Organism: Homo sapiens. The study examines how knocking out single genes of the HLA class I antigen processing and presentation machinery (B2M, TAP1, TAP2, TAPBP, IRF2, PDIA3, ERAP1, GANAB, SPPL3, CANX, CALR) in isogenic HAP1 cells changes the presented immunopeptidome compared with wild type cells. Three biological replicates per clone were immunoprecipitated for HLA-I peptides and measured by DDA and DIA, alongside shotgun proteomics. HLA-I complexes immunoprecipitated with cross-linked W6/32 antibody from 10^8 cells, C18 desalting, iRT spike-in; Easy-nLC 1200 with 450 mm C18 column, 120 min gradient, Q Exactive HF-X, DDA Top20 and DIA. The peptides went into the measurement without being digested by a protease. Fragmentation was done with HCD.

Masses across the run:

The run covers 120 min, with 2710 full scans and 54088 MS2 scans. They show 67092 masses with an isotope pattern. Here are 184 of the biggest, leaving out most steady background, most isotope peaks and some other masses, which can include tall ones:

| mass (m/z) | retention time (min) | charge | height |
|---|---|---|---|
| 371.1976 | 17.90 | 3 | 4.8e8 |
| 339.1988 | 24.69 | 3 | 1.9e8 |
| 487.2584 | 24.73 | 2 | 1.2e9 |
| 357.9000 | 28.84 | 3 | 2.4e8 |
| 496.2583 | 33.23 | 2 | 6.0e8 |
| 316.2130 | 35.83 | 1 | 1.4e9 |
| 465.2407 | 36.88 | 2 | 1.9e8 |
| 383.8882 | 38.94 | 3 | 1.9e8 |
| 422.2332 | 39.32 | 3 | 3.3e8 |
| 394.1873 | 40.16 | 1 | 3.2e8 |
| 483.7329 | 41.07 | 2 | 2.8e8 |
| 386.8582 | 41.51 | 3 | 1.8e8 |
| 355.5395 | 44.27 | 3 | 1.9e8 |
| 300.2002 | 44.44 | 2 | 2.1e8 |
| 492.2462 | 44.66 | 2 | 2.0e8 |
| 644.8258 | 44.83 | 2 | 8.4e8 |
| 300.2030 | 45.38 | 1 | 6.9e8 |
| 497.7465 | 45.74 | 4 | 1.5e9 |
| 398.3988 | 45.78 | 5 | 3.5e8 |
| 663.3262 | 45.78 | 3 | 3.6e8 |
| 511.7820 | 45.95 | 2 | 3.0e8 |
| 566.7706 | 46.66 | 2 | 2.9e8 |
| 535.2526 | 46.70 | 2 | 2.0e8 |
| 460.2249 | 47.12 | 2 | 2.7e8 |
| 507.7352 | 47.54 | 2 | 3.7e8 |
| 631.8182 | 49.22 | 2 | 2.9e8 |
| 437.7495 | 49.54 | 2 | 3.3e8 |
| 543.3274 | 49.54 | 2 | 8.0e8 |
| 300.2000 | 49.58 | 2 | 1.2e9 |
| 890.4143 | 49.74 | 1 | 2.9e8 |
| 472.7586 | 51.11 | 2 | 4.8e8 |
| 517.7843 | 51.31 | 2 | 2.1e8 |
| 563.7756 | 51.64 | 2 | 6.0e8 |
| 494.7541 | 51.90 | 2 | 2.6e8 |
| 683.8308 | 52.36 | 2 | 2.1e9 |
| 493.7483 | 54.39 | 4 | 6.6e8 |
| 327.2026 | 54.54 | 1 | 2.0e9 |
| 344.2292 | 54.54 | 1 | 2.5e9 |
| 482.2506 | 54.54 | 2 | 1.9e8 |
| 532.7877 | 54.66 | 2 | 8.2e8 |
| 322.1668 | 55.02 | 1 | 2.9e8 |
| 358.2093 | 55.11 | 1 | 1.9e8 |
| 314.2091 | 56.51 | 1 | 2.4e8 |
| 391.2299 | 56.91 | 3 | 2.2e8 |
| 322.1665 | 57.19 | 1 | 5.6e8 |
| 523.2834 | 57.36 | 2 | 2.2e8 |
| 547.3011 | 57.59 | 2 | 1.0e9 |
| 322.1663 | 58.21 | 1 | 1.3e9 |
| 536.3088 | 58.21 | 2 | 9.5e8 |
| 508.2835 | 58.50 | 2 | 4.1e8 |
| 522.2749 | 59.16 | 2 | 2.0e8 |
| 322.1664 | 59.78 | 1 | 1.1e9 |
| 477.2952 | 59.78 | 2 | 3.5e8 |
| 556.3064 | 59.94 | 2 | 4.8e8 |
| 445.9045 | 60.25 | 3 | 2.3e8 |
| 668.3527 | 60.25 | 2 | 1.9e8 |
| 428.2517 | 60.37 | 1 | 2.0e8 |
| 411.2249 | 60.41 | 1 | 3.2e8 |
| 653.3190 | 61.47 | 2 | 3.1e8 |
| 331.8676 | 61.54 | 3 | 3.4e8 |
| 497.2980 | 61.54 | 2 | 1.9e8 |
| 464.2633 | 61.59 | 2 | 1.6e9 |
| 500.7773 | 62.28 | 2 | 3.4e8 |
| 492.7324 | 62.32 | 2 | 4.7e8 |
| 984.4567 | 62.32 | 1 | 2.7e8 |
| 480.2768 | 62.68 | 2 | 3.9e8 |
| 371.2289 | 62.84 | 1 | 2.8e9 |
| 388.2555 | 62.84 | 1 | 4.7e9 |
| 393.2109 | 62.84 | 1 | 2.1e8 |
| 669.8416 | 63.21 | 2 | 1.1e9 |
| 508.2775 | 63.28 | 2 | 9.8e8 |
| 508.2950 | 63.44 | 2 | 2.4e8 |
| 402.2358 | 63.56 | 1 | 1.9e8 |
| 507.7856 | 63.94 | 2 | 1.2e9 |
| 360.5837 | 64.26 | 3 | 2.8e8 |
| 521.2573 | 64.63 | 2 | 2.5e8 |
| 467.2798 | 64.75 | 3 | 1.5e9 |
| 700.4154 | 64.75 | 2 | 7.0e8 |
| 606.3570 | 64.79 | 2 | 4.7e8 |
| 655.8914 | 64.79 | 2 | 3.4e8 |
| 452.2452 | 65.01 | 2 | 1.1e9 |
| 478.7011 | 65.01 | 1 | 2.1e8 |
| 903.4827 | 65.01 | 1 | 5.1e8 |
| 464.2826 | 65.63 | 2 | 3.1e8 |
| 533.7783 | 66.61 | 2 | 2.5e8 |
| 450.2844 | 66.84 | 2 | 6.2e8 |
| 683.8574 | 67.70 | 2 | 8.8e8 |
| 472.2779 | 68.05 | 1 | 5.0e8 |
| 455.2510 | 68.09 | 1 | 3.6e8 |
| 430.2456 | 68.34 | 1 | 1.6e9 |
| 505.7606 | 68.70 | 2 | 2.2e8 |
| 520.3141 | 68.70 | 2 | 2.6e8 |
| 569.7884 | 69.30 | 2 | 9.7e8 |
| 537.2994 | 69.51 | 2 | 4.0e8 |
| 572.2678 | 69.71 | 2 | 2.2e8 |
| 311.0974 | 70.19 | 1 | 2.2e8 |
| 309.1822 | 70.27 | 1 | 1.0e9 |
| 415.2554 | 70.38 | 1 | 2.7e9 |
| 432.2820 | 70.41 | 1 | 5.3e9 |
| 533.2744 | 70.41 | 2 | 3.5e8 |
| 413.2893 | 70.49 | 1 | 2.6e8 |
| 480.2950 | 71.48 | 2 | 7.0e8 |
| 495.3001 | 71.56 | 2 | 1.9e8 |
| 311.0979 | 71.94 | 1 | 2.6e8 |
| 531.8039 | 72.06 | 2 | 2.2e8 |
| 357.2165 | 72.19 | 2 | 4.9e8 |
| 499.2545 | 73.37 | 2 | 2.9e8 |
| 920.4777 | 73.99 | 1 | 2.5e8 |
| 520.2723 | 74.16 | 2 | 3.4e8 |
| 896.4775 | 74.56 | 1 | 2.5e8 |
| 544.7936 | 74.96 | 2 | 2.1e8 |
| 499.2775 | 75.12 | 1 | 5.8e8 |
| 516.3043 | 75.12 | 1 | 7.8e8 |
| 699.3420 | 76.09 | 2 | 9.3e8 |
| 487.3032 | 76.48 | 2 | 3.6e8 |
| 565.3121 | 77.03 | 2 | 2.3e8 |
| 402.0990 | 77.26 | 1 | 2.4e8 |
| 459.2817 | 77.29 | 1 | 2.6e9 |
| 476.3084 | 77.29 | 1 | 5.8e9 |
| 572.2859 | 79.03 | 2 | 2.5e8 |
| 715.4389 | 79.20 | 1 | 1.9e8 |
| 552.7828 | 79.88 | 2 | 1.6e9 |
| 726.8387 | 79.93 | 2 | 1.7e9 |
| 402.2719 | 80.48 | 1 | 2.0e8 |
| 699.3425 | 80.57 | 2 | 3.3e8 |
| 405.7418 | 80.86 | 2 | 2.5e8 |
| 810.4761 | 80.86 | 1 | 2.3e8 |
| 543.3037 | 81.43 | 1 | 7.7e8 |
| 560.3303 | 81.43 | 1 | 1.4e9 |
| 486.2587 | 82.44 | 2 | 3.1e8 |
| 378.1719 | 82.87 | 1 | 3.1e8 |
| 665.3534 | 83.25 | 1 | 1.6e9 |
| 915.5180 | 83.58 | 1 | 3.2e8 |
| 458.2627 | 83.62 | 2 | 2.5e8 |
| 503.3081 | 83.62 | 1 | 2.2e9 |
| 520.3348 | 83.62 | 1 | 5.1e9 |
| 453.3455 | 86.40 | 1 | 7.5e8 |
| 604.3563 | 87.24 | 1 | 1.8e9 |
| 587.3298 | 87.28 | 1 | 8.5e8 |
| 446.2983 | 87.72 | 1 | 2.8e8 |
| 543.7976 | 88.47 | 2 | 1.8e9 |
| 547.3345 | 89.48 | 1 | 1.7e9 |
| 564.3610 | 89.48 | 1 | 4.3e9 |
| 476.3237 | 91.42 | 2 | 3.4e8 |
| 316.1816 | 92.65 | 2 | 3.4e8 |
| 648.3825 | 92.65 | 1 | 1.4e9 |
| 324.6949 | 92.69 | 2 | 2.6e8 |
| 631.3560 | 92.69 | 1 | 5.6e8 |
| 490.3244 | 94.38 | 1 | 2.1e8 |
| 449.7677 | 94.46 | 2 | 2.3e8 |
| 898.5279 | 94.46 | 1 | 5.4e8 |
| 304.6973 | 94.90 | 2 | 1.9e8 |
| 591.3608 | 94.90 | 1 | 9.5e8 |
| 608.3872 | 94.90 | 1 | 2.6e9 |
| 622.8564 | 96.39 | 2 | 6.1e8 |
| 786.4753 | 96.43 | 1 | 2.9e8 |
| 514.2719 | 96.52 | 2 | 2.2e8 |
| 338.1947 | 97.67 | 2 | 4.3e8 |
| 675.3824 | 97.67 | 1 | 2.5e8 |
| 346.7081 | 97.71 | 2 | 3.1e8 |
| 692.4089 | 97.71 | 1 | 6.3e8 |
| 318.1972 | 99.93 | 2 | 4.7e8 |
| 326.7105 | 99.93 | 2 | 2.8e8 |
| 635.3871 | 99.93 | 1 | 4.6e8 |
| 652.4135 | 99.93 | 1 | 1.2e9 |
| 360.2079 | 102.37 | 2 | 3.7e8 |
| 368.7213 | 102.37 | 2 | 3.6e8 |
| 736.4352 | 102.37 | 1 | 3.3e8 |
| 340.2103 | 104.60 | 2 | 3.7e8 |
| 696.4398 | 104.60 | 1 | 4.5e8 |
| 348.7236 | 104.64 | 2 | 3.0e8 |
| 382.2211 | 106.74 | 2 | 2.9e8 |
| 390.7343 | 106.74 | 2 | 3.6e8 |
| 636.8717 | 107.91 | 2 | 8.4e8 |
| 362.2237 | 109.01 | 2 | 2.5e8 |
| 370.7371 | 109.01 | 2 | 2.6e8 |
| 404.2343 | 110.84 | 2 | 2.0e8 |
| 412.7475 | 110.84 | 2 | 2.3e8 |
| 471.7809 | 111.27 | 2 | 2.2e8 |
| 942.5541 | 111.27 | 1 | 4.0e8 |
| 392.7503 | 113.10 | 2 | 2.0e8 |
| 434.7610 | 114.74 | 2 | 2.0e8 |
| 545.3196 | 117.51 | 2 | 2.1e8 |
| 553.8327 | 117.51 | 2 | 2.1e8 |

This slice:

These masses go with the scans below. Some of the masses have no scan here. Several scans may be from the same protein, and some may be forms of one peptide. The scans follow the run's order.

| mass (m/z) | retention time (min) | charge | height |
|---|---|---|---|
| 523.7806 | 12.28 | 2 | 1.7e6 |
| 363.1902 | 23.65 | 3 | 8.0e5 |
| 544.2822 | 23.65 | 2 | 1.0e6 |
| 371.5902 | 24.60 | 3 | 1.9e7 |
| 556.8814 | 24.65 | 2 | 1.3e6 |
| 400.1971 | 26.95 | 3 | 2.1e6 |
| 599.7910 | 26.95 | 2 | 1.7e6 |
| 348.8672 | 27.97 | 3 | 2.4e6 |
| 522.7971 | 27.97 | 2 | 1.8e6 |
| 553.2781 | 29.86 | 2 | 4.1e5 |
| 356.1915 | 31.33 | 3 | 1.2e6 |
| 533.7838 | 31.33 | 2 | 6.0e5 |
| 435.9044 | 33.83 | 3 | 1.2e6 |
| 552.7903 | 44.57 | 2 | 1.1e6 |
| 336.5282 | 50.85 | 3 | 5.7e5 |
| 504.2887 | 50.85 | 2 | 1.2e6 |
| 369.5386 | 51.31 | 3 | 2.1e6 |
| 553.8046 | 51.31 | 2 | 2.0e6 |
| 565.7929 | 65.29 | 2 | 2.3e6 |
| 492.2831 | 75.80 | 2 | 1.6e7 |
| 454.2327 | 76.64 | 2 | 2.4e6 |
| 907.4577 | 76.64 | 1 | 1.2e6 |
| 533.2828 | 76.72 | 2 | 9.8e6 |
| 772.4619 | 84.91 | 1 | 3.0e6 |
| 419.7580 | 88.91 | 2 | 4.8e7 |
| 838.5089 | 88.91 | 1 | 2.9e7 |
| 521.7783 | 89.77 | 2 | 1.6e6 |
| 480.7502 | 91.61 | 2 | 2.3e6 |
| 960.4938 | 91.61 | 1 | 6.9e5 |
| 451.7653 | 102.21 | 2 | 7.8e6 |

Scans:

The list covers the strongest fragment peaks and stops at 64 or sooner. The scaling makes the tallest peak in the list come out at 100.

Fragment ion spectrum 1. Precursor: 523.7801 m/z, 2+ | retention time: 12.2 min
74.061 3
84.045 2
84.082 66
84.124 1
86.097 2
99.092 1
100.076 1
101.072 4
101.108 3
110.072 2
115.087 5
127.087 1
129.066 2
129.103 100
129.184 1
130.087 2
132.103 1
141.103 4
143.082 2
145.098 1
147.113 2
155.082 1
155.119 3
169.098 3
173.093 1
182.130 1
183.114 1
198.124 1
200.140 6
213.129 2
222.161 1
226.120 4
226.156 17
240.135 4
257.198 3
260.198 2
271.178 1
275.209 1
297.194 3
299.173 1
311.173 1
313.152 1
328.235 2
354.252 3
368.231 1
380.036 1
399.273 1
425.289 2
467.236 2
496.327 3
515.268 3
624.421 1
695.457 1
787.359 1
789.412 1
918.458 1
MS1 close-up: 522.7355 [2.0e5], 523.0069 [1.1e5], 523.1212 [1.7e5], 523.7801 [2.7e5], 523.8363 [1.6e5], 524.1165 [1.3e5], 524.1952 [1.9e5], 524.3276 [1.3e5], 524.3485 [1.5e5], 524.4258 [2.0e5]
Best candidate: KEAEQSNKL (confidence 0.80); alternatively KESDNNVKL (confidence 0.10)
From: Zinc finger protein 318 (ZNF318, Q5VUA4), if the peptide is right
Peak identities (top candidate): imm(K-NH3) 84.08; b2-H2O 240.14; imm(Q) 101.07; a1 101.11; parent-NH3 2+ 515.27; imm(L/I) 86.10; imm(E-H2O) 84.05; y2 260.20; y7 789.41; b3-H2O 311.17; y8 918.46; b7 787.36; y1 132.10

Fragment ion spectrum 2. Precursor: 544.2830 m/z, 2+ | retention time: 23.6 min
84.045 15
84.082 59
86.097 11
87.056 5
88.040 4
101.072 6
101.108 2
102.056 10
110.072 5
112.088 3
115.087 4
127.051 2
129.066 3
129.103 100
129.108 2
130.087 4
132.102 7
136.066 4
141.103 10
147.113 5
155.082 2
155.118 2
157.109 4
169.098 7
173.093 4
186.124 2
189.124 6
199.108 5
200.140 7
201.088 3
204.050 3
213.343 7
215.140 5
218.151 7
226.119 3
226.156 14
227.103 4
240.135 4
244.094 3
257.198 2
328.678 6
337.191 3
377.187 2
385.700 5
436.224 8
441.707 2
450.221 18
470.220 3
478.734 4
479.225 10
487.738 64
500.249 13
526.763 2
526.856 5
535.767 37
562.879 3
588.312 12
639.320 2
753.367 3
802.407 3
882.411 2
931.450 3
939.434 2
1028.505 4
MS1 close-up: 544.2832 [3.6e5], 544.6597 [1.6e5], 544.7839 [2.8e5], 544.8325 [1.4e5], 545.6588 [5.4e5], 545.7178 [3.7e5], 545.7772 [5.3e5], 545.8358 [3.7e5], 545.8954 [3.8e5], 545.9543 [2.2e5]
Best candidate: REVDRNEGL (confidence 0.99)
From: Ras-related protein Rab-18 (RAB18, Q9NP72)
Peak identities: parent-NH3 2+ 535.77; b7 2+ 450.22; imm(E-H2O) 84.05; b4 500.25; y5 588.31; imm(L/I) 86.10; imm(E) 102.06; y1 132.10; b5 2+ 328.68; y2 189.12; b6 2+ 385.70; imm(N) 87.06; b8 2+ 478.73; imm(D) 88.04; y8 931.45; b6-NH3 753.37; imm(R-NH3) 112.09; y7 802.41; b8-NH3 2+ 470.22; b7-NH3 882.41; b6-NH3 2+ 377.19; b7-NH3 2+ 441.71; b8-NH3 939.43; b5-NH3 639.32

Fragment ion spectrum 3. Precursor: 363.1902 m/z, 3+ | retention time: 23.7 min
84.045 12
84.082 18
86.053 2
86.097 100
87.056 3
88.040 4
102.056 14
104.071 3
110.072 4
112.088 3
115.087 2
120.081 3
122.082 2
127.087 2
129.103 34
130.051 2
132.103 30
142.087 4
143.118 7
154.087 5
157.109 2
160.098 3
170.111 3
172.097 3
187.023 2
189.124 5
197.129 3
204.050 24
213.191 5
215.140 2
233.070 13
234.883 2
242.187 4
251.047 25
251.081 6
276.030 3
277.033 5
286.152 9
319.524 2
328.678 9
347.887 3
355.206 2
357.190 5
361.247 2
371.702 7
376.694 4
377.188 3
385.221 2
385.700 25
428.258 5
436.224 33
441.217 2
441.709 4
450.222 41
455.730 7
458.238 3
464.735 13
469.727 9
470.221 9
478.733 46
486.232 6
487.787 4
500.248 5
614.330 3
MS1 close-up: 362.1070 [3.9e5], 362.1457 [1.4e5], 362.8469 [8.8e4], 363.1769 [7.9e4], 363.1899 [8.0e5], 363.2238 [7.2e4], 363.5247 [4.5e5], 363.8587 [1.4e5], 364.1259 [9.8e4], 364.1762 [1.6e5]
Same neutral mass as scan 2, in a different charge state and at about the same time. Shared peaks include that scan's b4, b5 2+, b6 2+, b7 2+, b8 2+, y1 and y2.
Best candidate: REVDRNEGL (confidence 0.99)
From: Ras-related protein Rab-18 (RAB18, Q9NP72)
Peak identities: imm(L/I) 86.10; b8 2+ 478.73; b7 2+ 450.22; y1 132.10; b6 2+ 385.70; imm(E) 102.06; imm(E-H2O) 84.05; b5 2+ 328.68; b2 286.15; b8-H2O 2+ 469.73; b8-NH3 2+ 470.22; y2 189.12; parent-H2O 3+ 357.19; b4 500.25; b7-NH3 2+ 441.71; b6-H2O 2+ 376.69; imm(D) 88.04; imm(R-NH3) 112.09; b6-NH3 2+ 377.19; imm(N) 87.06; b3 385.22; b7-H2O 2+ 441.22

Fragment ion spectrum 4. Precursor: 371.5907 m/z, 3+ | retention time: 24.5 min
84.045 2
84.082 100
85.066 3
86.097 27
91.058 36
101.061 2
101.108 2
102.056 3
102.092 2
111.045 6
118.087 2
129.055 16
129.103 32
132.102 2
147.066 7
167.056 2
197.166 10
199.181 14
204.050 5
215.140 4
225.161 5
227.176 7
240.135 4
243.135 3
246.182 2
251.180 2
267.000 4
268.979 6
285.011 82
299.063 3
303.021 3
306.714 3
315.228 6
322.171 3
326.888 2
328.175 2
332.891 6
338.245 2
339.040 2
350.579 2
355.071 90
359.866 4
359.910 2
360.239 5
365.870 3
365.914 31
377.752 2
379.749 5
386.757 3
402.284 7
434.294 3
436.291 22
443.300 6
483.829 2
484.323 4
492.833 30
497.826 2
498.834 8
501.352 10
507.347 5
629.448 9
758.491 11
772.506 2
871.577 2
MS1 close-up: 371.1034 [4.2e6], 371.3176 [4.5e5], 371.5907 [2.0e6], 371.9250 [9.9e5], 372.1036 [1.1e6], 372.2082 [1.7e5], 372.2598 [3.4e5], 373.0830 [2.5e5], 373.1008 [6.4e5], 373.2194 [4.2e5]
Best candidate: KLLEKVRKV (confidence 0.99)
From: Caveolae-associated protein 1 (CAVIN1, Q6NZI2)
Peak identities: imm(K-NH3) 84.08; parent-NH3 3+ 365.91; y8 2+ 492.83; imm(L/I) 86.10; y7 2+ 436.29; y6 758.49; y4 501.35; y5 629.45; y3 402.28; y5 2+ 315.23; y6 2+ 379.75; b2-NH3 225.16; y4-NH3 484.32; b7 2+ 434.29; imm(E) 102.06; y5-NH3 2+ 306.71; y1 118.09; y8-H2O 2+ 483.83; y4 2+ 251.18; b3-NH3 338.25; y7 871.58; a1 101.11; imm(E-H2O) 84.05; y2 246.18

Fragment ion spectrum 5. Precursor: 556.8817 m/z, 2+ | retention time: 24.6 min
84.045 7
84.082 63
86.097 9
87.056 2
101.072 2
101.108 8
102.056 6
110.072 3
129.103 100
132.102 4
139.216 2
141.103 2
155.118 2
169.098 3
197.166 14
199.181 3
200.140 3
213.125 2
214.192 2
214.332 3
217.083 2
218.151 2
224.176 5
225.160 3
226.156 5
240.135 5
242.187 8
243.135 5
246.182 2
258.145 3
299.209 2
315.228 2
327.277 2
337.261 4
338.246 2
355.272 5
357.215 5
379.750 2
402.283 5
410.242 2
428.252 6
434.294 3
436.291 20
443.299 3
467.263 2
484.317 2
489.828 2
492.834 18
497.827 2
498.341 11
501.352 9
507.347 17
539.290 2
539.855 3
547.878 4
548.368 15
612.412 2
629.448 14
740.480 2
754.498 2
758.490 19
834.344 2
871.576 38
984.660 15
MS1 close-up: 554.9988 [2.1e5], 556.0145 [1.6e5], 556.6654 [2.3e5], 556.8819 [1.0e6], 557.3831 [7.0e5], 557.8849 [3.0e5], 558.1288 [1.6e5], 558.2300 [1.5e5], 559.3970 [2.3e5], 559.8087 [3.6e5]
The same neutral mass as scan 4, in a different charge state and at about the same time. Shared peaks include scan 4's y4, y5, y5 2+, y6, y6 2+, y7, y7 2+ and y8 2+.
Best candidate: KLLEKVRKV (confidence 0.99)
From: Caveolae-associated protein 1 (CAVIN1, Q6NZI2)
Peak identities: imm(K-NH3) 84.08; y7 871.58; y7 2+ 436.29; y6 758.49; y8 2+ 492.83; y8 984.66; parent-NH3 2+ 548.37; y5 629.45; b8 2+ 498.34; imm(L/I) 86.10; y4 501.35; a1 101.11; b2 242.19; imm(E-H2O) 84.05; imm(E) 102.06; b2-H2O 224.18; int(EKV) 357.22; int(LE) 243.14; int(EK-H2O) 240.14; y3 402.28; b3 355.27; b3-H2O 337.26; parent-H2O 2+ 547.88; int(EK) 258.15; b2-NH3 225.16; b7 2+ 434.29; y2 246.18; b4 484.32; b5 612.41; a3 327.28; b8-NH3 2+ 489.83; y5 2+ 315.23; a2 214.19; y6-H2O 740.48; y6 2+ 379.75; b3-NH3 338.25

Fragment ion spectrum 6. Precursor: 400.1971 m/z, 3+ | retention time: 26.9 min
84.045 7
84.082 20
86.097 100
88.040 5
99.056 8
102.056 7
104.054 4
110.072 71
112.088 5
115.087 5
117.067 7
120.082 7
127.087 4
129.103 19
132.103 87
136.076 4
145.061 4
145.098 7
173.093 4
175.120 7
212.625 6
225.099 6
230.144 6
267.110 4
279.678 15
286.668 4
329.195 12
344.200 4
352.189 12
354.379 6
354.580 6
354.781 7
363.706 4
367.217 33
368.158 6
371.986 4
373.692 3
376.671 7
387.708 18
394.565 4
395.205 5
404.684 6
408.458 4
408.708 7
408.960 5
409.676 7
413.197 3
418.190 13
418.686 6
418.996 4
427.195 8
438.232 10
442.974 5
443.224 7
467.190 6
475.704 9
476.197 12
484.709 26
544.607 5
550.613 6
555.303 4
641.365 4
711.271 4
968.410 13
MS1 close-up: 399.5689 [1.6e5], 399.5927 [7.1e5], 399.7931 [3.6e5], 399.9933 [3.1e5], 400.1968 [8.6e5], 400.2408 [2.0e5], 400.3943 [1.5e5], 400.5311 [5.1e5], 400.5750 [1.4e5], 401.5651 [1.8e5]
Best candidate: KEHENNTDVL (confidence 0.99)
From: Kinesin-like protein KIF20B (KIF20B, Q96Q89)
Peak identities: imm(L/I) 86.10; y1 132.10; imm(H) 110.07; b8 2+ 484.71; imm(K-NH3) 84.08; b8 968.41; b7-H2O 2+ 418.19; b8-NH3 2+ 476.20; b8-H2O 2+ 475.70; b7 2+ 427.20; imm(E-H2O) 84.05; b6 2+ 376.67; imm(E) 102.06; b6-NH3 2+ 368.16; b7-NH3 2+ 418.69; imm(D) 88.04; b3 395.21; int(EH) 267.11

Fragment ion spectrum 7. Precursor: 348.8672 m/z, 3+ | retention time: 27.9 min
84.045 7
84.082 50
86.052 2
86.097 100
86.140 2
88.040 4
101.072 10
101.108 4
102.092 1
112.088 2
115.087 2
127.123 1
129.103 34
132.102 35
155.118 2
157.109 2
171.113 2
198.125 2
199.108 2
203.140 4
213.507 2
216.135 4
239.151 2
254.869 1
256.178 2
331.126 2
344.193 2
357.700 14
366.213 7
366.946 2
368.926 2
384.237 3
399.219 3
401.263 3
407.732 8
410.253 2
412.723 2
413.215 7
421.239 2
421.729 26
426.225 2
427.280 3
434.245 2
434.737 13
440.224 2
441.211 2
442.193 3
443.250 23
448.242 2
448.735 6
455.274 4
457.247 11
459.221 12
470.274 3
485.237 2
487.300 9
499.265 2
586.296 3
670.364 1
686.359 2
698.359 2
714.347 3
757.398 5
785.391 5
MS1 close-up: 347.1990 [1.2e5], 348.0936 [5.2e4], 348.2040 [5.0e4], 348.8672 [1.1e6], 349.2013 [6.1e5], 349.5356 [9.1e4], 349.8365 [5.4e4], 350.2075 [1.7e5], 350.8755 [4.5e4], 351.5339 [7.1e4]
Best candidate: KSQDVRQAL (confidence 0.99)
From: B9 domain-containing protein 1 (B9D1, Q9UPM9)
Peak identities: imm(L/I) 86.10; imm(K-NH3) 84.08; y1 132.10; b7 2+ 421.73; b6 2+ 357.70; b4 459.22; b8 2+ 457.25; imm(Q) 101.07; y4 487.30; b7-NH3 2+ 413.22; imm(Q-NH3) 84.05; b8-NH3 2+ 448.74; b2 216.14; int(VRQA) 455.27; a1 101.11; imm(D) 88.04; y2 203.14; y4-NH3 470.27; int(VRQ) 384.24; b4-NH3 442.19; int(SQD) 331.13; b7-H2O 2+ 412.72; b2-NH3 199.11; b8-H2O 2+ 448.24; b3 344.19; b2-H2O 198.13; b4-H2O 441.21; int(VR) 256.18; int(QDVR) 499.27; imm(R-NH3) 112.09

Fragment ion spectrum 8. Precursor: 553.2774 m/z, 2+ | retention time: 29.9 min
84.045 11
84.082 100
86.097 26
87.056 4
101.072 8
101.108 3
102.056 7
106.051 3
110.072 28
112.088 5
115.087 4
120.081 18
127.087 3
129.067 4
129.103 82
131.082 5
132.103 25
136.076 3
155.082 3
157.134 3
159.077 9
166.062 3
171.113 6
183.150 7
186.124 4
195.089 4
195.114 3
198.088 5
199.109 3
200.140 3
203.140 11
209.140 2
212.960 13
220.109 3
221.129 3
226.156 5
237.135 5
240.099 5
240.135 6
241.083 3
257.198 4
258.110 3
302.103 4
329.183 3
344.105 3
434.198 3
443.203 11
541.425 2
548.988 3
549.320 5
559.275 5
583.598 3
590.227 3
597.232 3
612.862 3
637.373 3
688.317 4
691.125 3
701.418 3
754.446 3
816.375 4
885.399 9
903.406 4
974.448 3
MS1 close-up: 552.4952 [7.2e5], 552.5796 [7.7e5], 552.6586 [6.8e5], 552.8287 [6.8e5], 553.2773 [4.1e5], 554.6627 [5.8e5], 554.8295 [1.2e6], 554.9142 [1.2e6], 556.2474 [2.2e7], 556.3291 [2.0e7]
Best candidate: KEATEEQSAL (confidence 0.99)
From: Serine/threonine-protein kinase tousled-like 2 (TLK2, Q86UE8)
Peak identities: imm(K-NH3) 84.08; imm(L/I) 86.10; y1 132.10; y2 203.14; b8-H2O 2+ 443.20; imm(E-H2O) 84.05; b8-H2O 885.40; imm(Q) 101.07; imm(E) 102.06; b2-H2O 240.14; b5 559.28; b8 903.41; b7 816.38; b6 688.32; a1 101.11; b9 974.45; b3 329.18

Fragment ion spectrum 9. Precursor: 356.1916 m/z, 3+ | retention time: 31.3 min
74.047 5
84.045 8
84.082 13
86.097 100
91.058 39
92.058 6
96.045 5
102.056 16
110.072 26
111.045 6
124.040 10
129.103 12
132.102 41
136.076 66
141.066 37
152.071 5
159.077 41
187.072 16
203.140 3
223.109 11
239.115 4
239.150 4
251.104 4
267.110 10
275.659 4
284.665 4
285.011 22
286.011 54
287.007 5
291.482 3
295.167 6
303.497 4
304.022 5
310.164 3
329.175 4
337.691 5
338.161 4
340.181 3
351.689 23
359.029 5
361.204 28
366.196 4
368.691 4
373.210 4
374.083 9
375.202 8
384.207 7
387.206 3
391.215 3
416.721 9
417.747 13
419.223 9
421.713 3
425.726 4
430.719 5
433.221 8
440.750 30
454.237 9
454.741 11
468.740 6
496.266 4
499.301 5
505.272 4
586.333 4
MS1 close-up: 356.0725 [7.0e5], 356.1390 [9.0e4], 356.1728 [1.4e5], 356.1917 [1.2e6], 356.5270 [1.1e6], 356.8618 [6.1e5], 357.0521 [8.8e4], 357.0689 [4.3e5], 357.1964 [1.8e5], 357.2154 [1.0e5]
Best candidate: GEVRDKSYL (confidence 0.99)
From: Calcipressin-3 (RCAN3, Q9UKA8)
Peak identities: imm(L/I) 86.10; imm(Y) 136.08; y1 132.10; a2 159.08; y7 2+ 440.75; b2 187.07; imm(E) 102.06; imm(K-NH3) 84.08; imm(E-H2O) 84.05; y2 295.17; int(VRDK) 499.30; y8 2+ 505.27; y8-H2O 2+ 496.27; y6 2+ 391.22

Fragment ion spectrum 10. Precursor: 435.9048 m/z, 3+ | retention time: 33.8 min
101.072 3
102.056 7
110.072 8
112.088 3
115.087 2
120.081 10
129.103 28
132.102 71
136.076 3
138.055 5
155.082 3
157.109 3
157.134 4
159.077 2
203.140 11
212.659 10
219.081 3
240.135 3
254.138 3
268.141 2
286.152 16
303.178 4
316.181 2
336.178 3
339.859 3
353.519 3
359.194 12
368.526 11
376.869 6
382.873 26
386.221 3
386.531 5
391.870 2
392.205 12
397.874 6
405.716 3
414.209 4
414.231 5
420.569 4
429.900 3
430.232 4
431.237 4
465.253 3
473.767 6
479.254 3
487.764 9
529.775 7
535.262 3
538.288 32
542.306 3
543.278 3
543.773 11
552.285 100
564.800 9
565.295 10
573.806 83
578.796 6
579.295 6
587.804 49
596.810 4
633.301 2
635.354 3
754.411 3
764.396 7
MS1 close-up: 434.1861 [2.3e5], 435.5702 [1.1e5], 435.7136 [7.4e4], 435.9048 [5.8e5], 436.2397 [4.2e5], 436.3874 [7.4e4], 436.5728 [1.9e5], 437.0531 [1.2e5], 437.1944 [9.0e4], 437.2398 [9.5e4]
Best candidate: REQKERFEAL (confidence 0.99)
From: Calcipressin-3 (RCAN3, Q9UKA8)
Peak identities: b8 2+ 552.29; y1 132.10; b9 2+ 587.80; b2 286.15; y2 203.14; b8-NH3 2+ 543.77; imm(F) 120.08; b7 2+ 487.76; imm(E) 102.06; y6 764.40; b9-NH3 2+ 579.30; b9-H2O 2+ 578.80; b6 2+ 414.23; b3 414.21; parent-NH3 3+ 430.23; imm(R-NH3) 112.09; parent-H2O 3+ 429.90; y4 479.25; imm(Q) 101.07; b6-NH3 2+ 405.72; b8-H2O 2+ 543.28; a3 386.22; b4 542.31; y5 635.35; b5 2+ 336.18; b2-H2O 268.14

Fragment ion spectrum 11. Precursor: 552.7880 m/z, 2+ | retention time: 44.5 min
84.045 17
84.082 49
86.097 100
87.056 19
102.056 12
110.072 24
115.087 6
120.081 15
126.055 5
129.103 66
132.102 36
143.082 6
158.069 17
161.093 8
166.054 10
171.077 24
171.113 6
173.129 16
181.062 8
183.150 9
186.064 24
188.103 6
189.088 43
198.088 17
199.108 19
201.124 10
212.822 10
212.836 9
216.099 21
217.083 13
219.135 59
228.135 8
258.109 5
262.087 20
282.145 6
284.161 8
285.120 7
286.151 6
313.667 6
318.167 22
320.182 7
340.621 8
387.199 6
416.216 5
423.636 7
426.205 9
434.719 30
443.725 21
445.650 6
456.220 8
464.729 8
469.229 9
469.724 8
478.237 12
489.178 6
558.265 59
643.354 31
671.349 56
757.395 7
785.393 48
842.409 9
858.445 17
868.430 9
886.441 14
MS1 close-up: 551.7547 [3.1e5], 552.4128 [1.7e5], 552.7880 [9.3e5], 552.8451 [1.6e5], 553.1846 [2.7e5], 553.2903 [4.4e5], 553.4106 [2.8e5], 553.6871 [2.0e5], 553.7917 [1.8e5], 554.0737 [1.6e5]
Best candidate: RETGNINTSL (confidence 0.99)
From: Kinesin-like protein KIF20B (KIF20B, Q96Q89)
Peak identities: imm(L/I) 86.10; b5 558.27; y2 219.14; b6 671.35; b7 785.39; int(TS) 189.09; y1 132.10; a6 643.35; b8-H2O 2+ 434.72; int(TS-H2O) 171.08; int(NT) 216.10; b8 2+ 443.73; imm(N) 87.06; imm(E-H2O) 84.05; int(NT-H2O) 198.09; a8 858.45; b8 886.44; imm(E) 102.06; b9-H2O 2+ 478.24; y2-H2O 201.12; b8-H2O 868.43; int(TS-CO) 161.09; int(NI) 228.14; y3 320.18; a7 757.40; b3 387.20; int(NT-CO) 188.10; b2 286.15; y4-H2O 416.22

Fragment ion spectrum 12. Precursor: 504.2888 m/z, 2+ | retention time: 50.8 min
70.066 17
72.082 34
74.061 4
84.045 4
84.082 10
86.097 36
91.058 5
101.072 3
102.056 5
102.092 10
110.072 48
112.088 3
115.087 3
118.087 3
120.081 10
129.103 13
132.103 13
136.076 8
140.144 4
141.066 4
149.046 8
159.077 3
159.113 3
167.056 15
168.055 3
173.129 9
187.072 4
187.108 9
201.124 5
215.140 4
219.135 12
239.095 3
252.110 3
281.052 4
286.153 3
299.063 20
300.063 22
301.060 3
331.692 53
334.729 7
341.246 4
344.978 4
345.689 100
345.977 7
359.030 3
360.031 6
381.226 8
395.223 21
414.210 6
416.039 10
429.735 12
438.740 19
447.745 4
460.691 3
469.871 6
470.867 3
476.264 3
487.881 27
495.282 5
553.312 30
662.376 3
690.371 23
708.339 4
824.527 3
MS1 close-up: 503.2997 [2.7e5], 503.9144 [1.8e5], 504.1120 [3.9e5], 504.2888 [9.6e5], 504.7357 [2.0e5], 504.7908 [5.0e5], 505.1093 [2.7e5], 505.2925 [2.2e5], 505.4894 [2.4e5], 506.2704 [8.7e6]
Best candidate: REPLGHVSL (confidence 0.98)
From: Adhesion G-protein coupled receptor V1 (ADGRV1, Q8WXG9)
Peak identities: b6 2+ 345.69; imm(H) 110.07; imm(L/I) 86.10; imm(V) 72.08; b5 553.31; b6 690.37; b7 2+ 395.22; b8 2+ 438.74; imm(P) 70.07; y1 132.10; y2 219.14; b8-H2O 2+ 429.74; int(VS) 187.11; y2-H2O 201.12; parent-H2O 2+ 495.28; imm(E) 102.06; imm(E-H2O) 84.05; a6 662.38; int(VS-CO) 159.11; b2 286.15; imm(R-NH3) 112.09

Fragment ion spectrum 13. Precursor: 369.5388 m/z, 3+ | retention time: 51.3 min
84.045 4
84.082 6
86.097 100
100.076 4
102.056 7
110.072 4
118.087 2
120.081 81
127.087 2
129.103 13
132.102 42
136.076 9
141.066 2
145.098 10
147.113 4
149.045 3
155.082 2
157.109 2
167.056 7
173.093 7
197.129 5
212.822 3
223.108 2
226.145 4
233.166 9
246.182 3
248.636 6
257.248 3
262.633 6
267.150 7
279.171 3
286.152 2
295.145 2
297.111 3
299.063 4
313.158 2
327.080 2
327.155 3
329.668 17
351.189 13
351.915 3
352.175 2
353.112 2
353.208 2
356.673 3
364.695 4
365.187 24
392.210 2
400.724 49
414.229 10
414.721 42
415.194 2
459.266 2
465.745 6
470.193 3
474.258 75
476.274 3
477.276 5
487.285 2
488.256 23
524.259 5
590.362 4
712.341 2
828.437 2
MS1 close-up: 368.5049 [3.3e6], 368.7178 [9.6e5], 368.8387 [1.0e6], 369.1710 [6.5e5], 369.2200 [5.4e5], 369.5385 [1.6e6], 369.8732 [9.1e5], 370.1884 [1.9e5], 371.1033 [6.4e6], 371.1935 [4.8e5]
Best candidate: REESRAVFL (confidence 0.99)
From: Serine/threonine-protein phosphatase 2A regulatory subunit B'' subunit gamma (PPP2R3C, Q969Q6)
Peak identities: imm(L/I) 86.10; imm(F) 120.08; b7 2+ 414.72; y1 132.10; b6 2+ 365.19; b8 2+ 488.26; b5 2+ 329.67; imm(E) 102.06; imm(E-H2O) 84.05; y2 279.17; b6-NH3 2+ 356.67; b6-NH3 712.34; b3 415.19; b2 286.15; b7 828.44

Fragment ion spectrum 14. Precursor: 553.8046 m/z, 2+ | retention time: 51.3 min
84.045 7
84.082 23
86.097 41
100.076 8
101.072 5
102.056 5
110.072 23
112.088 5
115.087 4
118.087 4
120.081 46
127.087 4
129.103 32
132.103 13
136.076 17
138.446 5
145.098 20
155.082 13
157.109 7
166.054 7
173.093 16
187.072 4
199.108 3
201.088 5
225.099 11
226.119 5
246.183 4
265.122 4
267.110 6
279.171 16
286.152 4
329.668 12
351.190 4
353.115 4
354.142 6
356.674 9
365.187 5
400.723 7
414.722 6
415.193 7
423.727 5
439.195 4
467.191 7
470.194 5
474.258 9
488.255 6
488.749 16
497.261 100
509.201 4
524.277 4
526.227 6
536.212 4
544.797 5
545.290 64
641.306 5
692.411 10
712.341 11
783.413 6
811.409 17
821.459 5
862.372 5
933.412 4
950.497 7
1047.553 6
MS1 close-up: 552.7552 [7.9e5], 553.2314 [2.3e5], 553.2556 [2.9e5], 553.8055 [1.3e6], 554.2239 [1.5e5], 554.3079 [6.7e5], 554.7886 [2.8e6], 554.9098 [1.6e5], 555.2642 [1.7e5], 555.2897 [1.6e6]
The same neutral mass as scan 13, in a different charge state and at about the same time. Shared peaks include that scan's b2, b3, b5 2+, b6 2+, b7 2+, b8 2+, y1 and y2.
Best candidate: REESRAVFL (confidence 0.99)
From: Serine/threonine-protein phosphatase 2A regulatory subunit B'' subunit gamma (PPP2R3C, Q969Q6)
Peak identities: parent-NH3 2+ 545.29; imm(F) 120.08; imm(L/I) 86.10; b7-NH3 811.41; y2 279.17; y1 132.10; b5 2+ 329.67; b6-NH3 712.34; y6 692.41; b6-NH3 2+ 356.67; imm(E-H2O) 84.05; y8 950.50; b3 415.19; b7 2+ 414.72; b8 2+ 488.26; imm(R-NH3) 112.09; imm(E) 102.06; parent-H2O 2+ 544.80; b6 2+ 365.19; y7 821.46; b5-NH3 641.31; b2 286.15

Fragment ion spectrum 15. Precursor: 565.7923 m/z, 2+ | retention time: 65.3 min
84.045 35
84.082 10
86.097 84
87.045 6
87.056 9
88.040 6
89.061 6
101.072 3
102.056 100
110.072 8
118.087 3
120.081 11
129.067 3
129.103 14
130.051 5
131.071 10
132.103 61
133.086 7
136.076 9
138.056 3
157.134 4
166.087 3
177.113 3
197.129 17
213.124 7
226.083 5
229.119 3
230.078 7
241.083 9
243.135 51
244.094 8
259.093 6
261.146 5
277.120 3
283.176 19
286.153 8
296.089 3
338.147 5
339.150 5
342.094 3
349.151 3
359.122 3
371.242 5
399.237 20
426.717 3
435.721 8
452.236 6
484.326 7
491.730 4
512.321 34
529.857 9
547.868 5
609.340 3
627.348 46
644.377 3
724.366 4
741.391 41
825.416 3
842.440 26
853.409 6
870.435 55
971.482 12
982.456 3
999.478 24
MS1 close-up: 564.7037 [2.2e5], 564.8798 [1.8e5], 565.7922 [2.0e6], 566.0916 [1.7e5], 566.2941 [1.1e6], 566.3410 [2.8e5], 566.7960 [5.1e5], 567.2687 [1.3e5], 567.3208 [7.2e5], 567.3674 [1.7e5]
Best candidate: RELLDNEEL (confidence 0.99)
From: Serine/threonine-protein phosphatase 2A regulatory subunit B'' subunit gamma (PPP2R3C, Q969Q6)
Peak identities: imm(E) 102.06; imm(L/I) 86.10; y1 132.10; b7 870.44; y2-H2O 243.14; b5 627.35; b6 741.39; imm(E-H2O) 84.05; b4 512.32; a7 842.44; b8 999.48; b3 399.24; a8 971.48; imm(N) 87.06; int(EE-H2O) 241.08; b7 2+ 435.72; int(NE) 244.09; b2 286.15; int(DN) 230.08; a4 484.33; b7-NH3 853.41; int(EE) 259.09; imm(D) 88.04; int(NE-H2O) 226.08; a3 371.24; y2 261.15; b6-NH3 724.37; b8-NH3 2+ 491.73; b7-H2O 2+ 426.72; int(LD) 229.12; b8-NH3 982.46; int(DNE) 359.12; b5-H2O 609.34

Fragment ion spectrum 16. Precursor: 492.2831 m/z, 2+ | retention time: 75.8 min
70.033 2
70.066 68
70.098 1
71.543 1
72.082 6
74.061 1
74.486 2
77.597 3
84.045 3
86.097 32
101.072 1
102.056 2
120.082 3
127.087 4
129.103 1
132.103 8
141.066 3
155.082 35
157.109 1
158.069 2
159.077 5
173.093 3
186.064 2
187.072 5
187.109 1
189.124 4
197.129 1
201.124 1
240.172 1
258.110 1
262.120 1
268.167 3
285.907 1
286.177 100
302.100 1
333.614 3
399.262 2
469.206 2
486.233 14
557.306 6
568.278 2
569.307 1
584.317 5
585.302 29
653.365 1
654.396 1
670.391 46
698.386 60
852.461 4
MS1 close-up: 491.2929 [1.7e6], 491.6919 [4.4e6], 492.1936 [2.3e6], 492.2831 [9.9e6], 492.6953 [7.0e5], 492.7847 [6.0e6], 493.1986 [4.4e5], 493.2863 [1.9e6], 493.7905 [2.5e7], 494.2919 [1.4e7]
Best candidate: REAEVLPGL (confidence 0.99)
From: Microtubule cross-linking factor 2 (MTCL2, O94964)
Peak identities: y3 286.18; imm(P) 70.07; b6 698.39; a6 670.39; int(PG) 155.08; imm(L/I) 86.10; b5 585.30; b4 486.23; y1 132.10; a5 557.31; imm(V) 72.08; y2 189.12; int(PG-CO) 127.09; b8 852.46; imm(E-H2O) 84.05; y3-H2O 268.17; b4-NH3 469.21; y4 399.26; imm(E) 102.06; b5-NH3 568.28

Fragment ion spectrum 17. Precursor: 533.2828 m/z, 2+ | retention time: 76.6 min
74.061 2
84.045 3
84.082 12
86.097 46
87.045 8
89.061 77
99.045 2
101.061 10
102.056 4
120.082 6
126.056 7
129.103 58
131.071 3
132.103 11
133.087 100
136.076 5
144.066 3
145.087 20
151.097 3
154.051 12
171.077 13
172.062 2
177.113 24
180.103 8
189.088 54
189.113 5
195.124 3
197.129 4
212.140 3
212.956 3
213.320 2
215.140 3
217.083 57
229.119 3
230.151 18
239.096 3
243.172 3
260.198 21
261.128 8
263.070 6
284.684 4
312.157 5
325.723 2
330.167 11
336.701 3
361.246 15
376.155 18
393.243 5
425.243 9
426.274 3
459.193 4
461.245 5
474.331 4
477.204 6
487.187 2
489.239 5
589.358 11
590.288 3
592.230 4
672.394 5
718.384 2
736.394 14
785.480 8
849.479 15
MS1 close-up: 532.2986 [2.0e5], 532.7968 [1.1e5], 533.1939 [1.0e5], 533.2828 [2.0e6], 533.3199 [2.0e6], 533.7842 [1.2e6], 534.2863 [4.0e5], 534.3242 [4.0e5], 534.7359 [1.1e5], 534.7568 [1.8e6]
Best candidate: SELM[Oxidation]DITKL (confidence 0.99)
From: Nuclear pore complex protein Nup155 (NUP155, O75694)
Peak identities: b2 217.08; a2 189.09; imm(L/I) 86.10; y2 260.20; int(LM[Oxidation]D) 376.16; y3 361.25; y7 849.48; y6 736.39; imm(K-NH3) 84.08; y1 132.10; b3 330.17; y5 589.36; y7 2+ 425.24; y7-CH4SO 785.48; b4 477.20; b3-H2O 312.16; int(LM[Oxidation]DI) 489.24; y7-CH4SO 2+ 393.24; y6-CH4SO 672.39; b5 592.23; y4 474.33; imm(E) 102.06; b4-H2O 459.19; y2-NH3 243.17; imm(E-H2O) 84.05; y6-H2O 718.38; imm(T) 74.06

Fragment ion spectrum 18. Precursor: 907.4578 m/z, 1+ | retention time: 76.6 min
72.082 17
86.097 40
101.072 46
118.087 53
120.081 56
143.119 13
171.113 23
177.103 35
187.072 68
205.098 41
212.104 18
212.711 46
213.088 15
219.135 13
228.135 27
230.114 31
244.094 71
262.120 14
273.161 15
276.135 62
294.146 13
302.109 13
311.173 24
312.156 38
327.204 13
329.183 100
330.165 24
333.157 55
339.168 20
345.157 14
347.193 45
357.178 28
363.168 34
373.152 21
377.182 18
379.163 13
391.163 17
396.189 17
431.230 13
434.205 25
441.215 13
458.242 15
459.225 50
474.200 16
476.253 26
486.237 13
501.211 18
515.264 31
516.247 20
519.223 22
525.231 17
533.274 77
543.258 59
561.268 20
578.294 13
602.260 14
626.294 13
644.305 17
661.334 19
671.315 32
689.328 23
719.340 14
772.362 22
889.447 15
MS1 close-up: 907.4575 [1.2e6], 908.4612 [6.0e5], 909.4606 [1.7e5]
Best candidate: GLGEGFQTV (confidence 0.99)
From: Autophagy-related protein 13 (ATG13, O75143)
Peak identities: y3-H2O 329.18; y5-H2O 533.27; int(GEG) 244.09; b6-H2O 543.26; imm(F) 120.08; int(GFQ) 333.16; y1 118.09; imm(Q) 101.07; y3 347.19; imm(L/I) 86.10; b7-H2O 671.32; b4 357.18; b3 228.14; y4-H2O 476.25; int(GFQT) 434.21; b7 689.33; b2 171.11; b8-H2O 772.36; b6 561.27; b4-H2O 339.17; a7 661.33; int(FQT) 377.18; b5-H2O 396.19; imm(V) 72.08; int(GEGF) 391.16; parent-H2O 889.45; y7-H2O 719.34; a2 143.12; y2 219.14

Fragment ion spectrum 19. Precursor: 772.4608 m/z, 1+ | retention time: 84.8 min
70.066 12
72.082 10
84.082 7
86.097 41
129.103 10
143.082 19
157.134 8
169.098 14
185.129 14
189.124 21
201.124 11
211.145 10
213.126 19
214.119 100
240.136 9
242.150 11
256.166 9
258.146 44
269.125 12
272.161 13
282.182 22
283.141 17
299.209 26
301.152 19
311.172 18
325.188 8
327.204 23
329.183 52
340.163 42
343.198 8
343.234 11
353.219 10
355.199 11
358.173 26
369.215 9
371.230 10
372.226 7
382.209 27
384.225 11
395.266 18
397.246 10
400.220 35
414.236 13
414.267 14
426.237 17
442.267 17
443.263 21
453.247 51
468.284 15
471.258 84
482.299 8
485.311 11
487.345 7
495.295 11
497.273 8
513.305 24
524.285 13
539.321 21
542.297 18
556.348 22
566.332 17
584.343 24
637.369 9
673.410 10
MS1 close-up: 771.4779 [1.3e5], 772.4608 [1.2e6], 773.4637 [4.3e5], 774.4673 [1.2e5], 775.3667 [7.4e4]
Best candidate: AAALSGLAV (confidence 0.95)
From: Small integral membrane protein 10 (SMIM10, Q96HG1) (or a close relative)
Peak identities: b3 214.12; b6 471.26; int(ALSG) 329.18; b6-H2O 453.25; int(LSG) 258.15; imm(L/I) 86.10; a4 299.21; b7 584.34; b4 327.20; a7 556.35; a6 443.26; y2 189.12; b2 143.08; b7-H2O 566.33; b5 414.24; int(GLA) 242.15; int(LSGL) 371.23; imm(V) 72.08; int(LSG-H2O) 240.14; b8-H2O 637.37; int(AAL) 256.17
Probable co-eluting peptide: SLAAGLALG (1+), giving b2 201.12; b3 272.16; b4 343.20; b5 400.22; b6 513.31

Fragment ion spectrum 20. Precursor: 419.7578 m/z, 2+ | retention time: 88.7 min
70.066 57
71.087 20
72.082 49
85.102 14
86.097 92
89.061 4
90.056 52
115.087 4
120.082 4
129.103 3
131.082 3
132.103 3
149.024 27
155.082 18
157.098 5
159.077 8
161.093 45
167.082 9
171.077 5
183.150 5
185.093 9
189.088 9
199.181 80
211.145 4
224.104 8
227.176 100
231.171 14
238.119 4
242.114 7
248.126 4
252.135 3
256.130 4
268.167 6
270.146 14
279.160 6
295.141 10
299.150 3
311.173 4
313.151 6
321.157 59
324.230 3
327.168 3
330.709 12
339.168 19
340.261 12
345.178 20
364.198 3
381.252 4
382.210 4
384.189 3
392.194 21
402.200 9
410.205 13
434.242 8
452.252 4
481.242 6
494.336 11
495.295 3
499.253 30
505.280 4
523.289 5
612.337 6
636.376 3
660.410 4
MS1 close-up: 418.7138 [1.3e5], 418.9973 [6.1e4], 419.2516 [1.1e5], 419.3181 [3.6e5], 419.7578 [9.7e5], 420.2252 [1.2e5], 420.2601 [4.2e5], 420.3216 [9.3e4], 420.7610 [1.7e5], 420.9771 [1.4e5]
Best candidate: LLLPGPSAA (confidence 0.99)
From: Peptidyl-prolyl cis-trans isomerase B (PPIB, P23284)
Peak identities: b2 227.18; imm(L/I) 86.10; a2 199.18; imm(P) 70.07; y1 90.06; y2 161.09; y6 499.25; y4 345.18; int(PGPS) 339.17; int(PG) 155.08; int(PGPSA) 410.21; b3 340.26; b5 494.34; int(PS) 185.09; int(PS-H2O) 167.08; y5 402.20; int(GPS-H2O) 224.10; int(SA) 159.08; int(GPS) 242.11; int(LPG) 268.17; y7 612.34; y6-H2O 481.24; int(GPSA) 313.15; int(LP-CO) 183.15; int(PS-CO) 157.10; int(LP) 211.15; int(PSA) 256.13; int(LLPG) 381.25; b7-H2O 660.41; int(PSA-H2O) 238.12; y3 248.13; y4-H2O 327.17; int(SA-CO) 131.08; int(LLP) 324.23; y5-H2O 384.19; int(PGP) 252.14

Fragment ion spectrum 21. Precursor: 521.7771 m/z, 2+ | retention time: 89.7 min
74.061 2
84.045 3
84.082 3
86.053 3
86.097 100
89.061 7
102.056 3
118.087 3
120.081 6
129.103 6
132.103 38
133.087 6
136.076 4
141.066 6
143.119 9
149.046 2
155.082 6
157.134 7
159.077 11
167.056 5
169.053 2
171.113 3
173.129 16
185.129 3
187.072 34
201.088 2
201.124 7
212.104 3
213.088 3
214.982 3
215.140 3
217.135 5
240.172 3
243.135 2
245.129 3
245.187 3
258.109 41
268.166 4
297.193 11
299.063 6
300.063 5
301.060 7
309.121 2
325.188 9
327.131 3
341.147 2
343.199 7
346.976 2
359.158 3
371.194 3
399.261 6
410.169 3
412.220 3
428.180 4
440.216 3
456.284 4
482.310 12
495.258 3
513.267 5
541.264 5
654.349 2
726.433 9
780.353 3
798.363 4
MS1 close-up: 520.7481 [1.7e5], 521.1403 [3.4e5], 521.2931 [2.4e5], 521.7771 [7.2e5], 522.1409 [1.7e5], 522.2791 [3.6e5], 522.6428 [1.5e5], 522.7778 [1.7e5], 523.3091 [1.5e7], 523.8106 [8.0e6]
Best candidate: GEAITDGPGIL (confidence 0.99)
From: Adhesion G-protein coupled receptor V1 (ADGRV1, Q8WXG9)
Peak identities: imm(L/I) 86.10; b3 258.11; y1 132.10; b2 187.07; a2 159.08; int(GI-CO) 143.12; int(GPGI) 325.19; int(AI-CO) 157.13; a4 343.20; y4 399.26; int(GP) 155.08; parent-NH3 2+ 513.27; int(PGI) 268.17; y5 456.28; b9 798.36; int(DGPG) 327.13; b9-H2O 780.35; b4 371.19; int(GPG) 212.10; imm(E) 102.06; int(IT) 215.14; int(AI) 185.13; imm(E-H2O) 84.05; y2 245.19; int(GI) 171.11; imm(T) 74.06; int(EA) 201.09; y7-H2O 654.35

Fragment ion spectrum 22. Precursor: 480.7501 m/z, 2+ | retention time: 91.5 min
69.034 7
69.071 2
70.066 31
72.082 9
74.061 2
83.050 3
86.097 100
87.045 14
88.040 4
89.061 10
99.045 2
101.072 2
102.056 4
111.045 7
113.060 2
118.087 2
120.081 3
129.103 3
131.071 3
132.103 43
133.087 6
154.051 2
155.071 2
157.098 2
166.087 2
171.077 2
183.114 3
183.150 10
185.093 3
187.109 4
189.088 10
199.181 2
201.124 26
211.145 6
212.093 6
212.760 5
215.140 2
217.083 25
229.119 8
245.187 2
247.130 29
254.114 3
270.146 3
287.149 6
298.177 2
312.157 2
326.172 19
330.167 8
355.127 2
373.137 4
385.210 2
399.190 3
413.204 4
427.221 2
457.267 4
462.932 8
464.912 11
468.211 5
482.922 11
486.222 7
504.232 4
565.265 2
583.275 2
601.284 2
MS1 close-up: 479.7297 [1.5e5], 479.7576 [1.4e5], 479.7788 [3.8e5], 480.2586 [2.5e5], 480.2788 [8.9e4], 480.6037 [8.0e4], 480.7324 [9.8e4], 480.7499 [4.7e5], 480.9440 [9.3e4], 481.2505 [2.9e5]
Best candidate: SEISSPIDI (confidence 0.99)
From: Kinesin-like protein KIF20B (KIF20B, Q96Q89)
Peak identities: imm(L/I) 86.10; y1 132.10; imm(P) 70.07; y2 247.13; int(IS) 201.12; b2 217.08; int(PID) 326.17; a2 189.09; int(PI-CO) 183.15; y2-H2O 229.12; b3 330.17; b5-H2O 486.22; int(PI) 211.15; imm(D) 88.04; int(SPID) 413.20; y4 457.27; b5 504.23; imm(E) 102.06; int(SP) 185.09; int(IS-H2O) 183.11; b4-H2O 399.19; int(SP-CO) 157.10; b6 601.28; b6-H2O 583.28; int(SPI) 298.18; int(ISSP) 385.21; b3-H2O 312.16

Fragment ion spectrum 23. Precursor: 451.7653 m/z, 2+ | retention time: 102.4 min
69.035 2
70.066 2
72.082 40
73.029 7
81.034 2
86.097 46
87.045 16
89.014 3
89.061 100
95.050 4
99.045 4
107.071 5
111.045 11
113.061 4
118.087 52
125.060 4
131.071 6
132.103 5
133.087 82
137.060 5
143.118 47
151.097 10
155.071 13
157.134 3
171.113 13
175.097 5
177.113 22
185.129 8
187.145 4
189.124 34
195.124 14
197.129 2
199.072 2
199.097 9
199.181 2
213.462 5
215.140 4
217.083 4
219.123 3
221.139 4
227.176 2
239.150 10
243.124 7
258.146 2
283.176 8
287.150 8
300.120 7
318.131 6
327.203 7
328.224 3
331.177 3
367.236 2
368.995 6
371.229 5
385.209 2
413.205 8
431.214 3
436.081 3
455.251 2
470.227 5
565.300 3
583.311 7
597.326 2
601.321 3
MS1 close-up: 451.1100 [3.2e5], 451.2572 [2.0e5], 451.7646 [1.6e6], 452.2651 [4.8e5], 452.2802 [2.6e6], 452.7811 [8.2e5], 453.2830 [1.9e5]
Best candidate: SETILAVGL (confidence 0.80)
Peak identities: imm(L/I) 86.10; imm(V) 72.08; y2 189.12; y2-H2O 171.11; b4-H2O 413.21; b3-H2O 300.12; b3 318.13; y1 132.10; b2 217.08; int(TIL) 328.22; b4 431.21; b6-H2O 597.33; b2-H2O 199.07

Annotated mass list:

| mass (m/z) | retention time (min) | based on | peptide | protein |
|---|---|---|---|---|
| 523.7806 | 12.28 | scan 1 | KEAEQSNKL (uncertain) | ZNF318, if the peptide is right |
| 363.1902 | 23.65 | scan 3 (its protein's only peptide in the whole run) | REVDRNEGL | RAB18 (rests on one peptide) |
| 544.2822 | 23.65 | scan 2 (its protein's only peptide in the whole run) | REVDRNEGL | RAB18 (rests on one peptide) |
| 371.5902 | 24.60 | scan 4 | KLLEKVRKV | CAVIN1 |
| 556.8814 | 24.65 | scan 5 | KLLEKVRKV | CAVIN1 |
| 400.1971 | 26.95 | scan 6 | KEHENNTDVL | KIF20B |
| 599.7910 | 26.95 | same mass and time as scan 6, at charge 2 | KEHENNTDVL | KIF20B |
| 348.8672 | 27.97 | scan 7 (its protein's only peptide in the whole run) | KSQDVRQAL | B9D1 (rests on one peptide) |
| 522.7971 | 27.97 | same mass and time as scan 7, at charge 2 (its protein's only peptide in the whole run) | KSQDVRQAL | B9D1 (rests on one peptide) |
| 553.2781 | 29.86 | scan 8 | KEATEEQSAL | TLK2 |
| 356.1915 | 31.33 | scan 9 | GEVRDKSYL | RCAN3 |
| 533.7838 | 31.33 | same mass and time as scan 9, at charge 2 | GEVRDKSYL | RCAN3 |
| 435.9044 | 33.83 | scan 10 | REQKERFEAL | RCAN3 |
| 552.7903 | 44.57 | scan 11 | RETGNINTSL | KIF20B |
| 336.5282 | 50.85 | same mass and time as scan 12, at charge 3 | REPLGHVSL | ADGRV1 |
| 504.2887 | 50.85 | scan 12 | REPLGHVSL | ADGRV1 |
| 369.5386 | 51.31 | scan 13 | REESRAVFL | PPP2R3C |
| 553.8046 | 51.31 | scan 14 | REESRAVFL | PPP2R3C |
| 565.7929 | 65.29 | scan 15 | RELLDNEEL | PPP2R3C |
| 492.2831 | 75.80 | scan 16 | REAEVLPGL | MTCL2 |
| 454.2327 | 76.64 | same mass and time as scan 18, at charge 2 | GLGEGFQTV | ATG13 |
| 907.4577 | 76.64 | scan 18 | GLGEGFQTV | ATG13 |
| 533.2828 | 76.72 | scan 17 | SELM[Oxidation]DITKL | NUP155 |
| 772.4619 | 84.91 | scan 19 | AAALSGLAV | SMIM10 (or a close relative) |
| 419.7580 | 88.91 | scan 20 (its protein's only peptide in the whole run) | LLLPGPSAA | PPIB (rests on one peptide) |
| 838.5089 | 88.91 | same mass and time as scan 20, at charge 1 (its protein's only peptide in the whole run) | LLLPGPSAA | PPIB (rests on one peptide) |
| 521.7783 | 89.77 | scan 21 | GEAITDGPGIL | ADGRV1 |
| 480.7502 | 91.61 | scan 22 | SEISSPIDI | KIF20B |
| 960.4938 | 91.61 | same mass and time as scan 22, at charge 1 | SEISSPIDI | KIF20B |
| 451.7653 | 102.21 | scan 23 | SETILAVGL (uncertain) | - |

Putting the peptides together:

- Scans 6, 11 and 22: 3 peptides of Kinesin-like protein KIF20B (KIF20B, Q96Q89). These scans cover residues 398-407, 1429-1438 and 1783-1791 of its 1820 residues.
- Scans 9 and 10: 2 peptides of Calcipressin-3 (RCAN3, Q9UKA8). These scans cover residues 62-71 and 128-136 of its 241 residues.
- Scans 12 and 21: 2 peptides of Adhesion G-protein coupled receptor V1 (ADGRV1, Q8WXG9). These scans cover residues 1454-1464 and 2986-2994 of its 6306 residues.
- Scans 13, 14 and 15: 2 peptides of Serine/threonine-protein phosphatase 2A regulatory subunit B'' subunit gamma (PPP2R3C, Q969Q6). These scans cover residues 75-83 and 88-96 of its 453 residues.